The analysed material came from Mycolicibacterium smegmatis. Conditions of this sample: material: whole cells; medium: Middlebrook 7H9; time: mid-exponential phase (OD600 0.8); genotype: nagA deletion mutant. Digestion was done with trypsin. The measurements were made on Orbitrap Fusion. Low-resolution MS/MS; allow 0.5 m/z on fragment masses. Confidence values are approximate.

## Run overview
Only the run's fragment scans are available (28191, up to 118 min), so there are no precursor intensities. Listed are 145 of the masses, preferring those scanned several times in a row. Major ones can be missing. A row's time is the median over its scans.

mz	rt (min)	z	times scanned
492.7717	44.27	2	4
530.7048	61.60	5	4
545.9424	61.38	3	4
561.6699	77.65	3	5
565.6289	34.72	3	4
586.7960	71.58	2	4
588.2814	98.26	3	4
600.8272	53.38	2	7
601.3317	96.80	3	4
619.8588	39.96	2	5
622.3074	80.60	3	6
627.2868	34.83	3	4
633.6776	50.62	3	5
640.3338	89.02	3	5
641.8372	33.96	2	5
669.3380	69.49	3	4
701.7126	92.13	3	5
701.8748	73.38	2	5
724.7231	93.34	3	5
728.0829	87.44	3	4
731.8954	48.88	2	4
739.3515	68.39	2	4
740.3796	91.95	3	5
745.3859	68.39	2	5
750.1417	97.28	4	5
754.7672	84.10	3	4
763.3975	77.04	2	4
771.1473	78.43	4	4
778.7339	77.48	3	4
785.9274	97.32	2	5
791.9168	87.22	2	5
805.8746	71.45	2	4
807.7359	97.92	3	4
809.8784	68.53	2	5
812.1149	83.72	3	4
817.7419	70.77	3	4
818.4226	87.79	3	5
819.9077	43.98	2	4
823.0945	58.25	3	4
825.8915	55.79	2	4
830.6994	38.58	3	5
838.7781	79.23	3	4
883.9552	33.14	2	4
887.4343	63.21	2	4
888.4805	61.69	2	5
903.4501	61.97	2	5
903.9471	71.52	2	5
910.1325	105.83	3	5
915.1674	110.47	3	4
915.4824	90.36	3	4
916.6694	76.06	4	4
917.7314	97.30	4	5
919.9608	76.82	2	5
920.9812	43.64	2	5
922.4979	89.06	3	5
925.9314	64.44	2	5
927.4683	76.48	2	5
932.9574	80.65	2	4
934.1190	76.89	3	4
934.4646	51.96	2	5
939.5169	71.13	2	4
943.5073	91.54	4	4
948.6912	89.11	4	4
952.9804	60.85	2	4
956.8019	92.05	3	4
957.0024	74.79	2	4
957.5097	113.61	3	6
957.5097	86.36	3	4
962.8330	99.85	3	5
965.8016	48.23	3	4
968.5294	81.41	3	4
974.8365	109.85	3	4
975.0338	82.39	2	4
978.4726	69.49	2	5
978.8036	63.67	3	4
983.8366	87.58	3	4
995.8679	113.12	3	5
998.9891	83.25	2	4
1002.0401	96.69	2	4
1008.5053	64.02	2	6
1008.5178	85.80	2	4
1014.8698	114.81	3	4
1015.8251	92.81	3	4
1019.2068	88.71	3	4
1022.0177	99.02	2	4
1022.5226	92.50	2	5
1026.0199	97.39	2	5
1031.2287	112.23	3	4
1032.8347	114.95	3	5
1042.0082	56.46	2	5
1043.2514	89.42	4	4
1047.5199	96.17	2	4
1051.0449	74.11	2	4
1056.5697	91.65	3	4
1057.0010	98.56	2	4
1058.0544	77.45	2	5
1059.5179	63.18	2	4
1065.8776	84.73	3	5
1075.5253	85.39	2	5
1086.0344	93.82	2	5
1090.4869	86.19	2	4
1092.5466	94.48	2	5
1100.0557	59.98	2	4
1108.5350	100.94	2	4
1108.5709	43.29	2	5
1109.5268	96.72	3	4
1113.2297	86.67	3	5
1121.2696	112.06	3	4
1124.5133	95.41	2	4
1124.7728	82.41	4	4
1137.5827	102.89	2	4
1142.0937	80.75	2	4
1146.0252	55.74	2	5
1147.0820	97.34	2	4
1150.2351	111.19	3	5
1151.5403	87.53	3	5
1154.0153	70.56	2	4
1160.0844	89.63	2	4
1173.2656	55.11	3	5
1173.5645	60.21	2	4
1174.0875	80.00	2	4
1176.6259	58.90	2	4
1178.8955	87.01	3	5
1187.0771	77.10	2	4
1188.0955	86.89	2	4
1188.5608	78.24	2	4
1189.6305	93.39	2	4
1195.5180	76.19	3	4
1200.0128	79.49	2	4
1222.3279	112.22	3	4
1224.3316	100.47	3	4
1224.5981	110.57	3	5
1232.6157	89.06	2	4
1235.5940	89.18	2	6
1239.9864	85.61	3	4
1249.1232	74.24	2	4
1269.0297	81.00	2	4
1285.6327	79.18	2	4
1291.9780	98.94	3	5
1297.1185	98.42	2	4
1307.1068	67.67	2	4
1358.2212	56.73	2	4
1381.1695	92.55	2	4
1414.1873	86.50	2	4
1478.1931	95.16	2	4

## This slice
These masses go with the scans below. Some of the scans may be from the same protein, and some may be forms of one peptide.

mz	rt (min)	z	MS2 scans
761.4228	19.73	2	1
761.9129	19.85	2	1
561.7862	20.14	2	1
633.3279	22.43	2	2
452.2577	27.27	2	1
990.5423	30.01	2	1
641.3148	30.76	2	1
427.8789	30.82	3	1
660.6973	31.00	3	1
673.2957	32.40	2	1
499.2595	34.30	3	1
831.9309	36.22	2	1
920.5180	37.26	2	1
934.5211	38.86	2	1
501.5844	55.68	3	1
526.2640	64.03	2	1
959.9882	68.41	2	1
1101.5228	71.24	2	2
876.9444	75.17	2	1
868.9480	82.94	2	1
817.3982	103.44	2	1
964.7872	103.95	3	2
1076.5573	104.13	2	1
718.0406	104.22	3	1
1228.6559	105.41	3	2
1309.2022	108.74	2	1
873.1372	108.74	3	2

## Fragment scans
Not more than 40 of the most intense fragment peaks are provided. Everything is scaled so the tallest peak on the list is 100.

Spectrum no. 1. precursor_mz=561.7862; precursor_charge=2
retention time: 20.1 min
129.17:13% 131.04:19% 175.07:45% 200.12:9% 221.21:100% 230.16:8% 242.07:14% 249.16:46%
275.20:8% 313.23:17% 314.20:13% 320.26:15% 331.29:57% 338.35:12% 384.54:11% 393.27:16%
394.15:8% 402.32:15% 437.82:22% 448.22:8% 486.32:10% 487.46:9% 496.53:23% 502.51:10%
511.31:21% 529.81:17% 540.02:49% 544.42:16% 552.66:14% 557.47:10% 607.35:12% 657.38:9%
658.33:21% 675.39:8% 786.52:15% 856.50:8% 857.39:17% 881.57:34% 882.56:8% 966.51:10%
Peak labels: 175.07 y1 +R | 331.29 y2 +R | 675.39 y6 | 338.35 y6++ | 402.32 y7++ +Q | 437.82 y8++ +A | 511.31 y9++ +F | 249.16 b2 +TF | 320.26 b3 +A | 448.22 b4 +Q | 313.23 y2-H2O | 486.32 y4-NH3 | 657.38 y6-H2O | 658.33 y6-NH3 | 786.52 y7-NH3 | 856.50 y8-H2O | 857.39 y8-NH3 | 221.21 a2 | 552.66 precursor-H2O++
Suggested sequence: TFAQTAGDRR
Assignment confidence: 0.99

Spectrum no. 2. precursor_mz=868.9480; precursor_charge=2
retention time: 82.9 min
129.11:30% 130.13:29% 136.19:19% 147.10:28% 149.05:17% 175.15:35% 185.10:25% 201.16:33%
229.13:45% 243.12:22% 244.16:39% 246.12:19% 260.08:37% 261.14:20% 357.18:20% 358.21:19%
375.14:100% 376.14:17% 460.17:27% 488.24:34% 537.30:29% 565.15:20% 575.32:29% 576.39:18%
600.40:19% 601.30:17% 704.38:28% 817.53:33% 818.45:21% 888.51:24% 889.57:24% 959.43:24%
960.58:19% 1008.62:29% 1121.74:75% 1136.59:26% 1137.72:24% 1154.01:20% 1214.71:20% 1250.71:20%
Peak labels: 147.10 y1 +K | 246.12 y2 +V | 537.30 y5 +GSF | 1008.62 y9 | 1136.59 y10 +K | 260.08 b2 +MQ | 375.14 b3 +D | 488.24 b4 +I | 601.30 b5 +L | 129.11 y1-H2O | 229.13 y2-NH3 | 243.12 b2-NH3 | 357.18 b3-H2O | 460.17 a4 | 376.14 b3 isotope
Suggested sequence: MQDILKDIQDGSFVK
Assignment confidence: 0.99

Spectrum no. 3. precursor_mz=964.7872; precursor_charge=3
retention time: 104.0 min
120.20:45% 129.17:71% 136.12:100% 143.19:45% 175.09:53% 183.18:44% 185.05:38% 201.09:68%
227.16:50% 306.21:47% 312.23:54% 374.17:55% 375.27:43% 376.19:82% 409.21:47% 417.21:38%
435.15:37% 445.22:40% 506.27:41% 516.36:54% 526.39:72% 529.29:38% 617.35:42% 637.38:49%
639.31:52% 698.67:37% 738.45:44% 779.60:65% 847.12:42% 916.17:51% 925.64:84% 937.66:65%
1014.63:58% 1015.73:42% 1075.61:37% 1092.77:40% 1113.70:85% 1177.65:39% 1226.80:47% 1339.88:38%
Peak labels: 526.39 y4 | 639.31 y5 +L | 738.45 y6 +V | 1014.63 y8 +FE | 1177.65 y9 +Y | 847.12 y14++ | 306.21 b3 +TGF | 435.15 b4 +E | 129.17 y1-H2O | 417.21 b4-H2O | 120.20 imm. F | 136.12 imm. Y | 1015.73 y8 isotope
Suggested sequence: TGFEVM(+15.99)VEAGYAPEM(+15.99)AYFEVLHELK
Assignment confidence: 0.90

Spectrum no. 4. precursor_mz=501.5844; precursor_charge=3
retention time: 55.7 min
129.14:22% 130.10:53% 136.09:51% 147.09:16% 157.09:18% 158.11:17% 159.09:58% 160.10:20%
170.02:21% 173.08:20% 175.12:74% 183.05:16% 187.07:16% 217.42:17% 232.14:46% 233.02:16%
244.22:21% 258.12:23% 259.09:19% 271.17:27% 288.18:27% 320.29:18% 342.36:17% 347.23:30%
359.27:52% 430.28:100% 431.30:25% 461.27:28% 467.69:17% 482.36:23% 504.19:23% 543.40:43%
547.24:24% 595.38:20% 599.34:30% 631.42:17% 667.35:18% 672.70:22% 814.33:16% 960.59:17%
Peak labels: 175.12 y1 +R | 288.18 y2 +L | 359.27 y3 +A | 430.28 y4 +A | 543.40 y5 +L | 157.09 y1-H2O | 271.17 y2-NH3 | 814.33 b6-NH3 | 599.34 b10-H2O++ | 136.09 imm. Y | 159.09 imm. W | 431.30 y4 isotope
Suggested sequence: QWHSYEELAALR
Assignment confidence: 0.99

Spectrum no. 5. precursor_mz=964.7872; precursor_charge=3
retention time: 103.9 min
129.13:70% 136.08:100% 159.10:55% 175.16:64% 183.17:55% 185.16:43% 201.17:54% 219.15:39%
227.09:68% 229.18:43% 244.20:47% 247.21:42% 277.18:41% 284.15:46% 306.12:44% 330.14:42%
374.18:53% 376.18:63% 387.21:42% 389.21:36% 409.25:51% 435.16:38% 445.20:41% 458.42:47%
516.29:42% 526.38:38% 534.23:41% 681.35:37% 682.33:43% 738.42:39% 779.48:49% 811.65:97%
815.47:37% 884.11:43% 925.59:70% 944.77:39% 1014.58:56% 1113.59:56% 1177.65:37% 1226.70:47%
The same precursor as scan 3 and at about the same time. Shared peaks include scan 3's b3, b4, y4, y6, y8 and y9.
Peak labels: 389.21 y3 +ELK | 526.38 y4 +H | 738.42 y6 +VL | 1014.58 y8 +FE | 1177.65 y9 +Y | 811.65 y13++ | 159.10 b2 +TG | 306.12 b3 +F | 435.16 b4 +E | 534.23 b5 +V | 681.35 b6 +M(+15.99) | 129.13 y1-H2O | 136.08 imm. Y
Suggested sequence: TGFEVM(+15.99)VEAGYAPEM(+15.99)AYFEVLHELK
Assignment confidence: 0.90

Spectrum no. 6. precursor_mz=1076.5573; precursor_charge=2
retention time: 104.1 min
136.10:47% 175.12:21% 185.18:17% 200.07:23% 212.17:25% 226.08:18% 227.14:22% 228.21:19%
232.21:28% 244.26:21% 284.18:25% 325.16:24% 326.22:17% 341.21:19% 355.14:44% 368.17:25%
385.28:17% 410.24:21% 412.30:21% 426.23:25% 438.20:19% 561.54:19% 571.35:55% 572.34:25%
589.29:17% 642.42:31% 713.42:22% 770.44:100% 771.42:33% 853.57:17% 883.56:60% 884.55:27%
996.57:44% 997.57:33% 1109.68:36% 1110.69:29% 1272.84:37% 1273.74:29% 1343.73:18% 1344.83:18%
Peak labels: 175.12 y1 +R | 232.21 y2 +G | 571.35 y5 +PIE | 642.42 y6 +A | 713.42 y7 +A | 770.44 y8 +G | 883.56 y9 +L | 996.57 y10 +L | 1109.68 y11 +L | 1272.84 y12 +Y | 1343.73 y13 +A | 368.17 b3 +FGY | 438.20 b4-NH3 | 136.10 imm. Y | 572.34 y5 isotope | 771.42 y8 isotope | 884.55 y9 isotope | 997.57 y10 isotope | 1110.69 y11 isotope | 1273.74 y12 isotope | 1344.83 y13 isotope
Suggested sequence: FGYSPEQAYLLLGAAPIEGR
Assignment confidence: 0.99

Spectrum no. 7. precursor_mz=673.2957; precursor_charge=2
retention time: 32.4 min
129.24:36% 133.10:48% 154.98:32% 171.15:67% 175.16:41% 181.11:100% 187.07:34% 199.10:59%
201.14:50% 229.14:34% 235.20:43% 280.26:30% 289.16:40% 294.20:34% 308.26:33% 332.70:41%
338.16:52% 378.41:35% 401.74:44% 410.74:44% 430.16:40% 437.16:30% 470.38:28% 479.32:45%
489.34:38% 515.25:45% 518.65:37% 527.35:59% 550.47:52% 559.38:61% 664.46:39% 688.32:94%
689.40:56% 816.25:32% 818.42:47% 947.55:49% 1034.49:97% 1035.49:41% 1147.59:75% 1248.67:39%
Peak labels: 133.10 y1 +N | 280.26 y2 +F | 688.32 y6 | 816.25 y8 +GA | 559.38 y11++ +PGM(+15.99) | 229.14 b2 +ID | 437.16 y4-NH3 | 201.14 a2 | 664.46 precursor-H2O++
Suggested sequence: IDPGM(+15.99)GAPHSSFN
Assignment confidence: 0.90

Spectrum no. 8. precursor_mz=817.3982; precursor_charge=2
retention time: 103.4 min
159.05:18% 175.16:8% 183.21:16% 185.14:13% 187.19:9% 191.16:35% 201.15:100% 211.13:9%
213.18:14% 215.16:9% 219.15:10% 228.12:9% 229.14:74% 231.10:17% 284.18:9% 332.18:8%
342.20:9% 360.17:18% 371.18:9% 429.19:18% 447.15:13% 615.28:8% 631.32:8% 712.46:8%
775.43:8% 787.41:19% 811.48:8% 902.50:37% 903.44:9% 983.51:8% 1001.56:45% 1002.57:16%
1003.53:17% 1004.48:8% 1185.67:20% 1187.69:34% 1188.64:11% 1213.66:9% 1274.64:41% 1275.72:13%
Peak labels: 191.16 y2 +TA | 631.32 y6 | 787.41 y7 +R | 902.50 y8 +D | 1001.56 y9 +V | 1187.69 y10 +W | 1274.64 y11 +S | 229.14 b2 +DL | 360.17 b3 +M | 447.15 b4 +S | 1003.53 b8 | 1213.66 b10 +PI | 983.51 y9-H2O | 211.13 b2-H2O | 342.20 b3-H2O | 429.19 b4-H2O | 615.28 b5-H2O | 201.15 a2 | 332.18 a3 | 1185.67 a10 | 159.05 imm. W | 903.44 y8 isotope | 1002.57 y9 isotope | 1004.48 b8 isotope | 1188.64 y10 isotope | 1275.72 y11 isotope
Suggested sequence: DLMSWVDRPITETA
Assignment confidence: 0.99

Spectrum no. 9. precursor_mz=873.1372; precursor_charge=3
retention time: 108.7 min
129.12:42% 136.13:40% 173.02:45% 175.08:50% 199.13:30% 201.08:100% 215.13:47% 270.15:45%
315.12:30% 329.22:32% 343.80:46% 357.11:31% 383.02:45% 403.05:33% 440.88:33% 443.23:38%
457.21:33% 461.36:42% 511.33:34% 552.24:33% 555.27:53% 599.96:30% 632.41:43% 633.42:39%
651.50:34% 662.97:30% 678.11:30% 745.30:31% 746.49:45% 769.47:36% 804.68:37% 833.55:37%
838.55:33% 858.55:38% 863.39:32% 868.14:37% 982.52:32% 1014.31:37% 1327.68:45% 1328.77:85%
Peak labels: 632.41 y6 | 745.30 y7 +L | 858.55 y8 +L | 1327.68 y13 | 201.08 b2 +AE | 461.36 b4 +FL | 833.55 b8 | 662.97 b19+++ | 129.12 y1-H2O | 173.02 a2
Suggested sequence: AEFLSTLADTLQPGDSLLLGTDLVK
Assignment confidence: 0.90

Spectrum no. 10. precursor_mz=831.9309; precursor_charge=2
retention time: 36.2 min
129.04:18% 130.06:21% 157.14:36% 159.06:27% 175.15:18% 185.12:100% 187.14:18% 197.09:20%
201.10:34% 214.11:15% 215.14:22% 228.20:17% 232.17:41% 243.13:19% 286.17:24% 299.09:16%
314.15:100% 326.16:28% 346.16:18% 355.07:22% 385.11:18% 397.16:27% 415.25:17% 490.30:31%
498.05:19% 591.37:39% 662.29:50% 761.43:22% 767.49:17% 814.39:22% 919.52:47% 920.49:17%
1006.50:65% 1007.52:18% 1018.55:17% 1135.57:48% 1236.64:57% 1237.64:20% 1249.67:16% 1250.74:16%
Peak labels: 346.16 y3 +AQK | 490.30 y5 +GS | 591.37 y6 +T | 662.29 y7 +A | 761.43 y8 +V | 919.52 y10 +GT | 1006.50 y11 +S | 1135.57 y12 +E | 1236.64 y13 +T | 185.12 b2 +IA | 314.15 b3 +E | 129.04 y1-H2O | 130.06 y1-NH3 | 415.25 y4-H2O | 157.14 a2 | 286.17 a3 | 920.49 y10 isotope | 1007.52 y11 isotope | 1237.64 y13 isotope
Suggested sequence: IAELTESGTVATGSAQK
Assignment confidence: 0.99

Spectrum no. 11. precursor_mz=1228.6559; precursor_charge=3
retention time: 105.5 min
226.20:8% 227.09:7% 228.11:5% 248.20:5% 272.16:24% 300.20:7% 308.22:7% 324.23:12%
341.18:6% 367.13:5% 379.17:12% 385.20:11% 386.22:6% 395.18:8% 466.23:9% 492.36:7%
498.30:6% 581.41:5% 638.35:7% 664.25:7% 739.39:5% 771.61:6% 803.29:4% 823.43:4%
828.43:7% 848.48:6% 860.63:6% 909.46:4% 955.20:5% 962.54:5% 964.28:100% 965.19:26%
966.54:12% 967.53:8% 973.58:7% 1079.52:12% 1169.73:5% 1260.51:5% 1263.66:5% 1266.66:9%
Peak labels: 248.20 y2 +TK | 395.18 y3 +F | 466.23 y4 +A | 581.41 y5 +D | 638.35 y6 +G | 739.39 y7 +T | 909.46 y9 +GL | 966.54 y10 +G | 1079.52 y11 +L | 1263.66 y13 +AI | 964.28 y19++ | 272.16 b3 +EAA | 385.20 b4 +L | 498.30 b5 +I | 1266.66 b12 | 367.13 b4-H2O | 967.53 y10 isotope
Suggested sequence: EAALIATDPERVPPLALPPEPQDAILGGLTGDAFTK
Assignment confidence: 0.90

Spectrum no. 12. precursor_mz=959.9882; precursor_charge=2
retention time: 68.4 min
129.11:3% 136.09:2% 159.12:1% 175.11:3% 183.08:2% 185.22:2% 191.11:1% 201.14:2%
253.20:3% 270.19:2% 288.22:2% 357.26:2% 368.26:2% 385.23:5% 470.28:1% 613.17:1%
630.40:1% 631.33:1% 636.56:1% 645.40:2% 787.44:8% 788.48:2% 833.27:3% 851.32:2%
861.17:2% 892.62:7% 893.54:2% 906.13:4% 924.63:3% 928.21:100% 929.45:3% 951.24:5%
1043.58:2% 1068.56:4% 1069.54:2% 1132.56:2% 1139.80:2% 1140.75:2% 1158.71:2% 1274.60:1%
Compared with scan 8, the neutral mass is about 285.18 Da heavier. Recurring here: scan 8's y2, y6 and y7.
Peak labels: 191.11 y2 +TA | 631.33 y6 | 787.44 y7 +R | 270.19 b2 +LR | 385.23 b3 +D | 1132.56 b9 | 253.20 b2-NH3 | 368.26 b3-NH3 | 951.24 precursor-H2O++ | 159.12 imm. W | 788.48 y7 isotope
Suggested sequence: LRDLM(+15.99)SWVDRPITETA
Assignment confidence: 0.90

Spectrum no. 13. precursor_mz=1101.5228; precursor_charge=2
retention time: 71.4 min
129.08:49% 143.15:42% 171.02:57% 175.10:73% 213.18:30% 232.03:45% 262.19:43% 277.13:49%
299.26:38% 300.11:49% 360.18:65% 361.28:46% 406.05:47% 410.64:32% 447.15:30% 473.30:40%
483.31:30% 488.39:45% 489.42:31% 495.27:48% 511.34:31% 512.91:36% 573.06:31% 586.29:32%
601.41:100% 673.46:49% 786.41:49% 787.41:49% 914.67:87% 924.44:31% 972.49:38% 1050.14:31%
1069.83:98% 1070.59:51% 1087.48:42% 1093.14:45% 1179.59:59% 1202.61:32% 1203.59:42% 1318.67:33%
Peak labels: 360.18 y3 +GRK | 488.39 y4 +Q | 601.41 y5 +I | 914.67 y8 +LSI | 171.02 b2 +AV | 300.11 b3 +E | 447.15 b4 +M(+15.99) | 129.08 y1-H2O | 143.15 a2
Suggested sequence: AVEM(+15.99)FYDDDADLSIIQGRK
Assignment confidence: 0.90

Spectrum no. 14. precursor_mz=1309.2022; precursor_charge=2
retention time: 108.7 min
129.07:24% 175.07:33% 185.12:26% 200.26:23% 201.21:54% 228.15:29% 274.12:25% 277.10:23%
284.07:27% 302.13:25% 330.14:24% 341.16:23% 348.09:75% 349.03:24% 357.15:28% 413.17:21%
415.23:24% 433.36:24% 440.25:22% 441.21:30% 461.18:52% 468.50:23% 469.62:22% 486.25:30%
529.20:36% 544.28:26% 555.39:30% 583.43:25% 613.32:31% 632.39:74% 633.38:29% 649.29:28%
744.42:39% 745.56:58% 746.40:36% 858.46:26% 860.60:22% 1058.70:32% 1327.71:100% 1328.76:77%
The same neutral mass as scan 9, at another charge and at about the same time. Shared peaks include that scan's b2, b4, y6, y7, y8 and y13.
Peak labels: 632.39 y6 | 745.56 y7 +L | 858.46 y8 +L | 1058.70 y10 +SL | 1327.71 y13 +PGD | 201.21 b2 +AE | 348.09 b3 +F | 461.18 b4 +L | 649.29 b6 +ST | 129.07 y1-H2O | 228.15 y2-H2O | 341.16 y3-H2O | 330.14 b3-H2O | 744.42 b7-H2O | 433.36 a4 | 633.38 y6 isotope | 746.40 y7 isotope | 1328.76 y13 isotope
Suggested sequence: AEFLSTLADTLQPGDSLLLGTDLVK
Assignment confidence: 0.90

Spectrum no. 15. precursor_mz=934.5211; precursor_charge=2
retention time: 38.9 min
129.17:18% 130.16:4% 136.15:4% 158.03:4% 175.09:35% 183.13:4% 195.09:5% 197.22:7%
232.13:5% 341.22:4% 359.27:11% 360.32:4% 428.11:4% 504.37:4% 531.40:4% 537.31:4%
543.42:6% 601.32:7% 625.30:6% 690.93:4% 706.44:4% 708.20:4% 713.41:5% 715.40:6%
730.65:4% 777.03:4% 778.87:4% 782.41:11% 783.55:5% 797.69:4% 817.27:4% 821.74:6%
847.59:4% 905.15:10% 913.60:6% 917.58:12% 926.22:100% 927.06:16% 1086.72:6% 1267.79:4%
Peak labels: 175.09 y1 +R | 359.27 y3 +AL | 601.32 y5 +LE | 1086.72 y10 | 782.41 b7 | 1267.79 b12 | 158.03 y1-NH3 | 713.41 y6-NH3 | 537.31 b5-NH3 | 129.17 a1 | 360.32 y3 isotope | 783.55 b7 isotope
Suggested sequence: RLVANVEGGNKELEALR
Assignment confidence: 0.90

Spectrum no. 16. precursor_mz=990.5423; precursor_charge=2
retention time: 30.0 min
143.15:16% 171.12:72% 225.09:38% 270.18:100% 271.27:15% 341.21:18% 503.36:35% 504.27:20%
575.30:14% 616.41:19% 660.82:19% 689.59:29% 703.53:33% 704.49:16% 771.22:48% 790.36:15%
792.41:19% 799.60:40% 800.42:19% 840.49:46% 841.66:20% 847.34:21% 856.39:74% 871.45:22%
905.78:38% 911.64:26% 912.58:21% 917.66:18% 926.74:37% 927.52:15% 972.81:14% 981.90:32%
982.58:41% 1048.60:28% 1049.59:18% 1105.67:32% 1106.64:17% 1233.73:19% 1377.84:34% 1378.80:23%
Peak labels: none made
Suggested sequence: unassigned

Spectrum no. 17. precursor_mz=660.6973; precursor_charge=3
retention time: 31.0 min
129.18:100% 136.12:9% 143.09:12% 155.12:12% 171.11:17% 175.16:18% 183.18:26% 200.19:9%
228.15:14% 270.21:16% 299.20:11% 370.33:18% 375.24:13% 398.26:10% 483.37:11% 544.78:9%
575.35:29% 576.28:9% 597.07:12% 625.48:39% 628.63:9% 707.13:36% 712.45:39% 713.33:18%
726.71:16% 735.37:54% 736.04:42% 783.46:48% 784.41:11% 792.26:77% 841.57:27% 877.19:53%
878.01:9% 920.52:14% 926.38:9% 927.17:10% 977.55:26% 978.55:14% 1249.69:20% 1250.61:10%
Peak labels: 175.16 y1 +R | 375.24 y3 +SL | 575.35 y5 +SL | 712.45 y6 +H | 783.46 y7 +A | 920.52 y8 +H | 977.55 y9 +G | 597.07 y11++ +SQ | 1249.69 y12 +G | 625.48 y12++ | 707.13 y13++ +Y | 735.37 y14++ +G | 792.26 y15++ +I | 841.57 y16++ +V | 877.19 y17++ +A | 926.38 y18++ +V | 228.15 b2 +KV | 299.20 b3 +A | 398.26 b4 +V | 270.21 y2-H2O | 200.19 a2 | 370.33 a4 | 483.37 a5 | 544.78 y10-NH3++ or y10-H2O++ | 136.12 imm. Y | 576.28 y5 isotope | 713.33 y6 isotope | 784.41 y7 isotope | 978.55 y9 isotope | 1250.61 y12 isotope
Suggested sequence: KVAVIGYGSQGHAHSLSLR
Assignment confidence: 0.99

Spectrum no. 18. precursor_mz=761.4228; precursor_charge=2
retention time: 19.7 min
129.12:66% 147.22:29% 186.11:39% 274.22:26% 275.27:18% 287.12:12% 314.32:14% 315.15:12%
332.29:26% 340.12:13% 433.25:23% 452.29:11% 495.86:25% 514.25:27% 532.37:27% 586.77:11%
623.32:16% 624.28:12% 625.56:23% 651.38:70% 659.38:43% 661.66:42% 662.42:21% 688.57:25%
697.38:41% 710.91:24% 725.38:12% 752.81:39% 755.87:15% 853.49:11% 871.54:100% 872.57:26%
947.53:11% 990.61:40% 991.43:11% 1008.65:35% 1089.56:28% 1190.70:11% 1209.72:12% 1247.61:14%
Peak labels: 147.22 y1 +K | 275.27 y2 +K | 332.29 y3 +G | 433.25 y4 +T | 532.37 y5 +V | 871.54 y8 +PIE | 1008.65 y9 +H | 697.38 y13++ | 514.25 b5 | 651.38 b6 +H | 990.61 b9 +PIE | 1089.56 b10 +V | 1190.70 b11 +T | 1247.61 b12 +G | 129.12 y1-H2O | 853.49 y8-H2O | 623.32 a6 | 314.32 b3 or y3-H2O | 495.86 b9++ or y9-H2O++ | 661.66 y12++ or y6 | 688.57 b13++ or y13-H2O++ | 752.81 precursor-H2O++ | 872.57 y8 isotope | 991.43 b9 isotope
Suggested sequence: KANAEHPIEVTGKK
Assignment confidence: 0.99

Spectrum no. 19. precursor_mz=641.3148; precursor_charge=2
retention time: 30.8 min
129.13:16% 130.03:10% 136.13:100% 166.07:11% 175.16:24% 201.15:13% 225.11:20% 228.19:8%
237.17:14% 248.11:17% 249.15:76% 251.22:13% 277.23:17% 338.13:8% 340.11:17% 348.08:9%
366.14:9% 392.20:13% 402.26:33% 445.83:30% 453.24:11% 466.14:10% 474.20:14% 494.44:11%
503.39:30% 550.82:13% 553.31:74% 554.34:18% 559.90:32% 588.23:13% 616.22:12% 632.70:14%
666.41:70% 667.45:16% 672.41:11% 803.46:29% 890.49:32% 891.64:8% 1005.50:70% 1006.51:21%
Peak labels: 175.16 y1 +R | 466.14 y3 +YQ | 553.31 y4 +S | 666.41 y5 +L | 803.46 y6 +H | 402.26 y6++ | 890.49 y7 +S | 445.83 y7++ | 1005.50 y8 +D | 503.39 y8++ | 559.90 y9++ +L | 277.23 b2 +YL | 392.20 b3 +D | 616.22 b5 +SH | 494.44 y8-H2O++ | 550.82 y9-H2O++ | 249.15 a2 | 554.34 y4 isotope | 667.45 y5 isotope | 891.64 y7 isotope | 1006.51 y8 isotope
Suggested sequence: YLDSHLSYQR
Assignment confidence: 0.99

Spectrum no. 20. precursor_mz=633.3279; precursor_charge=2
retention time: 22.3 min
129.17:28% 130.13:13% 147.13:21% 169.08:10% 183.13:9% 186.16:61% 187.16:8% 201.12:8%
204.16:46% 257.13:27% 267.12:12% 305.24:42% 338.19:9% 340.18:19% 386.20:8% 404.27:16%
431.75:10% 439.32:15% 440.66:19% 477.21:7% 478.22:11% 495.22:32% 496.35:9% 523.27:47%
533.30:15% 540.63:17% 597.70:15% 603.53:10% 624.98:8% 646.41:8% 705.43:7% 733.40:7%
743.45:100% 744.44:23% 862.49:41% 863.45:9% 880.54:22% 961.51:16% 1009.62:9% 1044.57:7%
Peak labels: 147.13 y1 +K | 204.16 y2 +G | 305.24 y3 +T | 404.27 y4 +V | 533.30 y5 +E | 646.41 y6 +I | 743.45 y7 +P | 880.54 y8 +H | 1009.62 y9 +E | 186.16 b2 +AN | 257.13 b3 +A | 386.20 b4 +E | 523.27 b5 +H | 733.40 b7 +PI | 862.49 b8 +E | 961.51 b9 +V | 129.17 y1-H2O | 169.08 b2-NH3 | 1044.57 b10-H2O | 495.22 a5 | 705.43 a7 | 431.75 b8++ or y8-H2O++ | 744.44 y7 isotope
Suggested sequence: ANAEHPIEVTGK
Assignment confidence: 0.99

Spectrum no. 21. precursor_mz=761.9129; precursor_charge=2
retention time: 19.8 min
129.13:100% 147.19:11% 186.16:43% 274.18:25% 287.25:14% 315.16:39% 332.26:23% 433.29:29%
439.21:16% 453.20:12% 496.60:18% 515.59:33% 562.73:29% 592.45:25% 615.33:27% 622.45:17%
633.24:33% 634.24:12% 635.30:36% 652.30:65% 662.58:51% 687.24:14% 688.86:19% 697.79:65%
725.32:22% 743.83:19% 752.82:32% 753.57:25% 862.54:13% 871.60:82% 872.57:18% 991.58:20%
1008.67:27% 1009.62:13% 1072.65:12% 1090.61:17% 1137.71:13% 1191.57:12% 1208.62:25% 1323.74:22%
Compared with scan 18, the neutral mass is about 0.98 Da heavier. Shared peaks include scan 18's y1, y3, y4, y8, y9 and y13++.
Peak labels: 147.19 y1 +K | 332.26 y3 +GK | 433.29 y4 +T | 871.60 y8 | 1008.67 y9 +H | 1137.71 y10 +E | 1208.62 y11 +A | 1323.74 y12 +N(+0.98) | 662.58 y12++ | 697.79 y13++ +A | 315.16 b3 +KAN(+0.98) | 652.30 b6 +AEH | 862.54 b8 +PI | 1090.61 b10 +EV | 1191.57 b11 +T | 129.13 y1-H2O | 635.30 b6-NH3 | 1072.65 b10-H2O | 287.25 a3 | 688.86 b13++ or y13-H2O++ | 991.58 b9 or y9-NH3 | 752.82 precursor-H2O++ | 872.57 y8 isotope | 1009.62 y9 isotope
Suggested sequence: KAN(+0.98)AEHPIEVTGKK
Assignment confidence: 0.99

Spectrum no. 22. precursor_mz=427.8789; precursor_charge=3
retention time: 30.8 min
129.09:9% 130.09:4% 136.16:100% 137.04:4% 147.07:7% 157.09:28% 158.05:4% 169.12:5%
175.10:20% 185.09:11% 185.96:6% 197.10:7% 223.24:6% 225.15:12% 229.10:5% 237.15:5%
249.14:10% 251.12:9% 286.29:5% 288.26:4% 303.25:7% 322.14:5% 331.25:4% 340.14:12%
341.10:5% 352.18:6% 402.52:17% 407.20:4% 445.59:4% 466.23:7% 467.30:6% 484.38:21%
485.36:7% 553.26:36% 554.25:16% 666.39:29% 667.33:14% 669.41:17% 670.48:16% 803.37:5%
Same neutral mass as scan 19, at another charge and at about the same time. Recurring here: scan 19's y1, y3, y4, y5, y6 and y6++.
Peak labels: 175.10 y1 +R | 303.25 y2 +Q | 466.23 y3 +Y | 553.26 y4 +S | 666.39 y5 +L | 803.37 y6 +H | 402.52 y6++ | 157.09 y1-H2O | 249.14 a2 | 136.16 imm. Y | 667.33 y5 isotope
Suggested sequence: YLDSHLSYQR
Assignment confidence: 0.99

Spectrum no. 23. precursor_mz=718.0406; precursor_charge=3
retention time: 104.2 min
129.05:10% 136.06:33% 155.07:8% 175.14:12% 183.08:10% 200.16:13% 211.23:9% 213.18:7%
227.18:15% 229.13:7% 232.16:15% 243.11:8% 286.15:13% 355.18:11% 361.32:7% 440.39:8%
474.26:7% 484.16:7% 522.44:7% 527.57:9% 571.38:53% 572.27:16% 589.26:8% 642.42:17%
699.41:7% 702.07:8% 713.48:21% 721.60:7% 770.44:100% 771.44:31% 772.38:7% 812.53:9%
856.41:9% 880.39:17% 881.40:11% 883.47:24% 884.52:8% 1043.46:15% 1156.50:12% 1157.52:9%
The same neutral mass as scan 6, in a different charge state and at about the same time. Shared peaks include that scan's y1, y2, y5, y6, y7, y8 and y9.
Peak labels: 175.14 y1 +R | 232.16 y2 +G | 361.32 y3 +E | 474.26 y4 +I | 571.38 y5 +P | 286.15 y5++ | 642.42 y6 +A | 713.48 y7 +A | 770.44 y8 +G | 883.47 y9 +L | 880.39 b8 | 1043.46 b9 +Y | 522.44 b9++ | 1156.50 b10 +L | 136.06 imm. Y | 572.27 y5 isotope | 771.44 y8 isotope | 881.40 b8 isotope | 884.52 y9 isotope | 1157.52 b10 isotope
Suggested sequence: FGYSPEQAYLLLGAAPIEGR
Assignment confidence: 0.99

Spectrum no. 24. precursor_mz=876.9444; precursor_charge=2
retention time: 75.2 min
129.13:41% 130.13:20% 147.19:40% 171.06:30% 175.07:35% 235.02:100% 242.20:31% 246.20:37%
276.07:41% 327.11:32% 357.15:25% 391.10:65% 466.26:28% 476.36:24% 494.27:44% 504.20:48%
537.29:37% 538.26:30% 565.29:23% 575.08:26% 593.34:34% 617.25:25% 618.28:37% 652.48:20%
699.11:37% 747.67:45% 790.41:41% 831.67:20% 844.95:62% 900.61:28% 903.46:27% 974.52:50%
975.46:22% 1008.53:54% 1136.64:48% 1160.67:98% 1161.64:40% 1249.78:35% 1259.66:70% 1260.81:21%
Relative to scan 2, this peptide measures about 15.99 Da heavier. Shared peaks include that scan's y1, y2, y5, y9 and y10. Shifted by that mass: scan 2's b2 to 276.07, b3 to 391.10, b4 to 504.20, b5 to 617.25.
Peak labels: 147.19 y1 +K | 246.20 y2 +V | 537.29 y5 +GSF | 652.48 y6 +D | 1008.53 y9 +DIQ | 1136.64 y10 +K | 1249.78 y11 +L | 276.07 b2 +M(+15.99)Q | 391.10 b3 +D | 504.20 b4 +I | 617.25 b5 +L | 129.13 y1-H2O | 476.36 a4
Suggested sequence: M(+15.99)QDILKDIQDGSFVK
Assignment confidence: 0.99

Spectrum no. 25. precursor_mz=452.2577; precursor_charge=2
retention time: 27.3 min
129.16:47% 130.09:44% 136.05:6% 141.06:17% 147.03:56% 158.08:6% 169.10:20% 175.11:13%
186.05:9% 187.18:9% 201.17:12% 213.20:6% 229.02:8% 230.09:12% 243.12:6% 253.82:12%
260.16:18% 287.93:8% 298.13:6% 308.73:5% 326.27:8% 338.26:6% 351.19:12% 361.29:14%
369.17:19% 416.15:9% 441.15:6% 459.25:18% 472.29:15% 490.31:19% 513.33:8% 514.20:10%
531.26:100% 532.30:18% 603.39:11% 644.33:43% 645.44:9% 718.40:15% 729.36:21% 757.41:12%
Peak labels: 147.03 y1 +K | 308.73 y5++ | 416.15 b3 +RMQ | 531.26 b4 +D | 644.33 b5 +I | 757.41 b6 +L | 243.12 y2-NH3 | 729.36 y6-H2O | 514.20 b4-NH3 | 129.16 a1 | 260.16 y2 or a2 | 532.30 b4 isotope | 645.44 b5 isotope
Suggested sequence: RMQDILK
Assignment confidence: 0.95

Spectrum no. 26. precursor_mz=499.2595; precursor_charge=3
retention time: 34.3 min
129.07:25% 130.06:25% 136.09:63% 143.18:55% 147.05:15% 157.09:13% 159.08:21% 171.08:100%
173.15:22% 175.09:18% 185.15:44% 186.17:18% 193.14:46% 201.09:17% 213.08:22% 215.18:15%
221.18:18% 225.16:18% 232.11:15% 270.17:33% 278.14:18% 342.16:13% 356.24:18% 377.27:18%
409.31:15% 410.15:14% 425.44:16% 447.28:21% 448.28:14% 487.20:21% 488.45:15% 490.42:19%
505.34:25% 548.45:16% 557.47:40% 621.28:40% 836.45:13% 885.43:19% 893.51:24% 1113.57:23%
Peak labels: 356.24 y3 +HSL | 621.28 y6 +GHA | 836.45 y8 +SQ | 893.51 y9 +G | 447.28 y9++ | 1113.57 y11 +GY | 557.47 y11++ | 171.08 b2 +VA | 270.17 b3 +V | 201.09 y2-H2O | 548.45 y11-H2O++ | 143.18 a2 | 136.09 imm. Y
Suggested sequence: VAVIGYGSQGHAHSL
Assignment confidence: 0.99

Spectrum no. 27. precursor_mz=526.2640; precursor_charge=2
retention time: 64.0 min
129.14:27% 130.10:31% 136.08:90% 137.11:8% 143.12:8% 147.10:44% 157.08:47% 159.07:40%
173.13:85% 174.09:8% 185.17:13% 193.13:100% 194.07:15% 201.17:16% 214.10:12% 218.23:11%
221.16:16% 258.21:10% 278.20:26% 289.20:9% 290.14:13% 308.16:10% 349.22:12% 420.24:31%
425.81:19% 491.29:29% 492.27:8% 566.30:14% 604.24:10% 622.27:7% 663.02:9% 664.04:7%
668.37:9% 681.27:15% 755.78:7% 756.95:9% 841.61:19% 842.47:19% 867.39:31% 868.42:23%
Peak labels: 147.10 y1 +K | 566.30 y5 | 681.27 y6 +D | 867.39 y7 +W | 185.17 b2 +AI | 129.14 y1-H2O | 130.10 y1-NH3 | 258.21 y2-NH3 | 157.08 a2 | 159.07 imm. W
Suggested sequence: AIWDFSGQK
Assignment confidence: 0.99

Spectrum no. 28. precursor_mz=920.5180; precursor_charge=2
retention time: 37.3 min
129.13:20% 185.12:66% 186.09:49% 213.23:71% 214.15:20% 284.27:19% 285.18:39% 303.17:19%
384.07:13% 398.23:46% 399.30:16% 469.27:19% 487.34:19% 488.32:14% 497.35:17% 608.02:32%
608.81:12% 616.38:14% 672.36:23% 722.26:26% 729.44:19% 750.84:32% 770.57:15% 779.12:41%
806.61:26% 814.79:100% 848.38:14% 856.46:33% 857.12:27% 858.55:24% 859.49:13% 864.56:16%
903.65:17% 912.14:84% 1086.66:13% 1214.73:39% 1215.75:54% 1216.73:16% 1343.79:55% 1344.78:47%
Peak labels: 303.17 y2 +RK | 487.34 y4 +AL | 616.38 y5 +E | 729.44 y6 +L | 858.55 y7 +E | 1214.73 y11 | 608.02 y11++ | 1343.79 y12 +E | 672.36 y12++ | 779.12 y14++ +NV | 814.79 y15++ +A | 213.23 b2 +LV | 284.27 b3 +A | 398.23 b4 +N | 497.35 b5 +V | 129.13 y1-H2O | 285.18 y2-H2O | 185.12 a2 | 469.27 a5 or y4-H2O | 859.49 y7 isotope | 1344.78 y12 isotope
Suggested sequence: LVANVEGGNKELEALRK
Assignment confidence: 0.99

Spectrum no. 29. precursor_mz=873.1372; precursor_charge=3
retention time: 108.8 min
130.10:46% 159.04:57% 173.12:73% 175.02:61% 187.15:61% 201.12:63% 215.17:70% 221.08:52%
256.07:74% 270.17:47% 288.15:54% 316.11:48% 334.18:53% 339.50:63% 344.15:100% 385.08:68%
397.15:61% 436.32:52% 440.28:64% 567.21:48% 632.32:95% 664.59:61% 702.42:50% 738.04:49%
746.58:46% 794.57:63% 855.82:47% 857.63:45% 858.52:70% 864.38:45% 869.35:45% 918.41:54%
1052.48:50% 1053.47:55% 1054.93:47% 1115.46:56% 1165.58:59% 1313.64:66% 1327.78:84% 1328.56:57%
The same precursor as scan 9 and at about the same time. Shared peaks include scan 9's b2, y6, y8 and y13.
Peak labels: 632.32 y6 | 858.52 y8 +LL | 1327.78 y13 | 664.59 y13++ | 201.12 b2 +AE | 173.12 a2
Suggested sequence: AEFLSTLADTLQPGDSLLLGTDLVK
Assignment confidence: 0.60

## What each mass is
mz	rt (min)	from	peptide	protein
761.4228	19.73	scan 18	KANAEHPIEVTGKK	ilvC
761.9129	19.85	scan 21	KAN(+0.98)AEHPIEVTGKK	ilvC
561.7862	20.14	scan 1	TFAQTAGDRR	L-carnitine dehydratase/bile acid-inducible protein F (A0QV70)
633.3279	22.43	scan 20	ANAEHPIEVTGK	ilvC
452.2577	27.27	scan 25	RMQDILK	ilvC
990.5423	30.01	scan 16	no label	-
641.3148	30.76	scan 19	YLDSHLSYQR	Formamidase (I7FH52)
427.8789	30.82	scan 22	YLDSHLSYQR	Formamidase (I7FH52)
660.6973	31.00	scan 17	KVAVIGYGSQGHAHSLSLR	ilvC
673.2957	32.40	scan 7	IDPGM(+15.99)GAPHSSFN	Formamidase (I7FH52)
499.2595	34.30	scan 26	VAVIGYGSQGHAHSL	ilvC
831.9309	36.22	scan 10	IAELTESGTVATGSAQK	L-carnitine dehydratase/bile acid-inducible protein F (A0QV70)
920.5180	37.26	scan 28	LVANVEGGNKELEALRK	ilvC
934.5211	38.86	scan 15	RLVANVEGGNKELEALR	ilvC
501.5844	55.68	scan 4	QWHSYEELAALR	L-carnitine dehydratase/bile acid-inducible protein F (A0QV70)
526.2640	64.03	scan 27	AIWDFSGQK	Formamidase (I7FH52)
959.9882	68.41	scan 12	LRDLM(+15.99)SWVDRPITETA	ilvC
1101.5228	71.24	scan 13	AVEM(+15.99)FYDDDADLSIIQGRK	ilvC
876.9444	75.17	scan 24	M(+15.99)QDILKDIQDGSFVK	ilvC
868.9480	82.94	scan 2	MQDILKDIQDGSFVK	ilvC
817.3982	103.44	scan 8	DLMSWVDRPITETA	ilvC
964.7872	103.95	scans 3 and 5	TGFEVM(+15.99)VEAGYAPEM(+15.99)AYFEVLHELK	ilvC
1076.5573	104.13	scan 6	FGYSPEQAYLLLGAAPIEGR	Formamidase (I7FH52)
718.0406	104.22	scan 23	FGYSPEQAYLLLGAAPIEGR	Formamidase (I7FH52)
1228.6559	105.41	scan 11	EAALIATDPERVPPLALPPEPQDAILGGLTGDAFTK	Formamidase (I7FH52)
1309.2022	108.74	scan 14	AEFLSTLADTLQPGDSLLLGTDLVK	egtD
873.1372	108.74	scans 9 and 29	AEFLSTLADTLQPGDSLLLGTDLVK	egtD

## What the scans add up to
- Scans 1, 4 and 10: 3 peptides of L-carnitine dehydratase/bile acid-inducible protein F (MSMEG_2468, A0QV70). These scans cover residues 110-121, 327-336 and 395-411 of its 411 residues.
- Scans 2, 3, 5, 8, 12, 13, 15, 17, 18, 20, 21, 24, 25, 26 and 28: 12 peptides of Ketol-acid reductoisomerase (NADP(+)) (ilvC, A0QUX8). These scans cover residues 2-38, 210-234 and 275-337 of its 337 residues.
- Scans 6, 7, 11, 19, 22, 23 and 27: 5 peptides of Formamidase (MSMEI_4264, I7FH52). These scans cover residues 136-144, 180-215, 331-340, 352-371 and 406-418 of its 418 residues.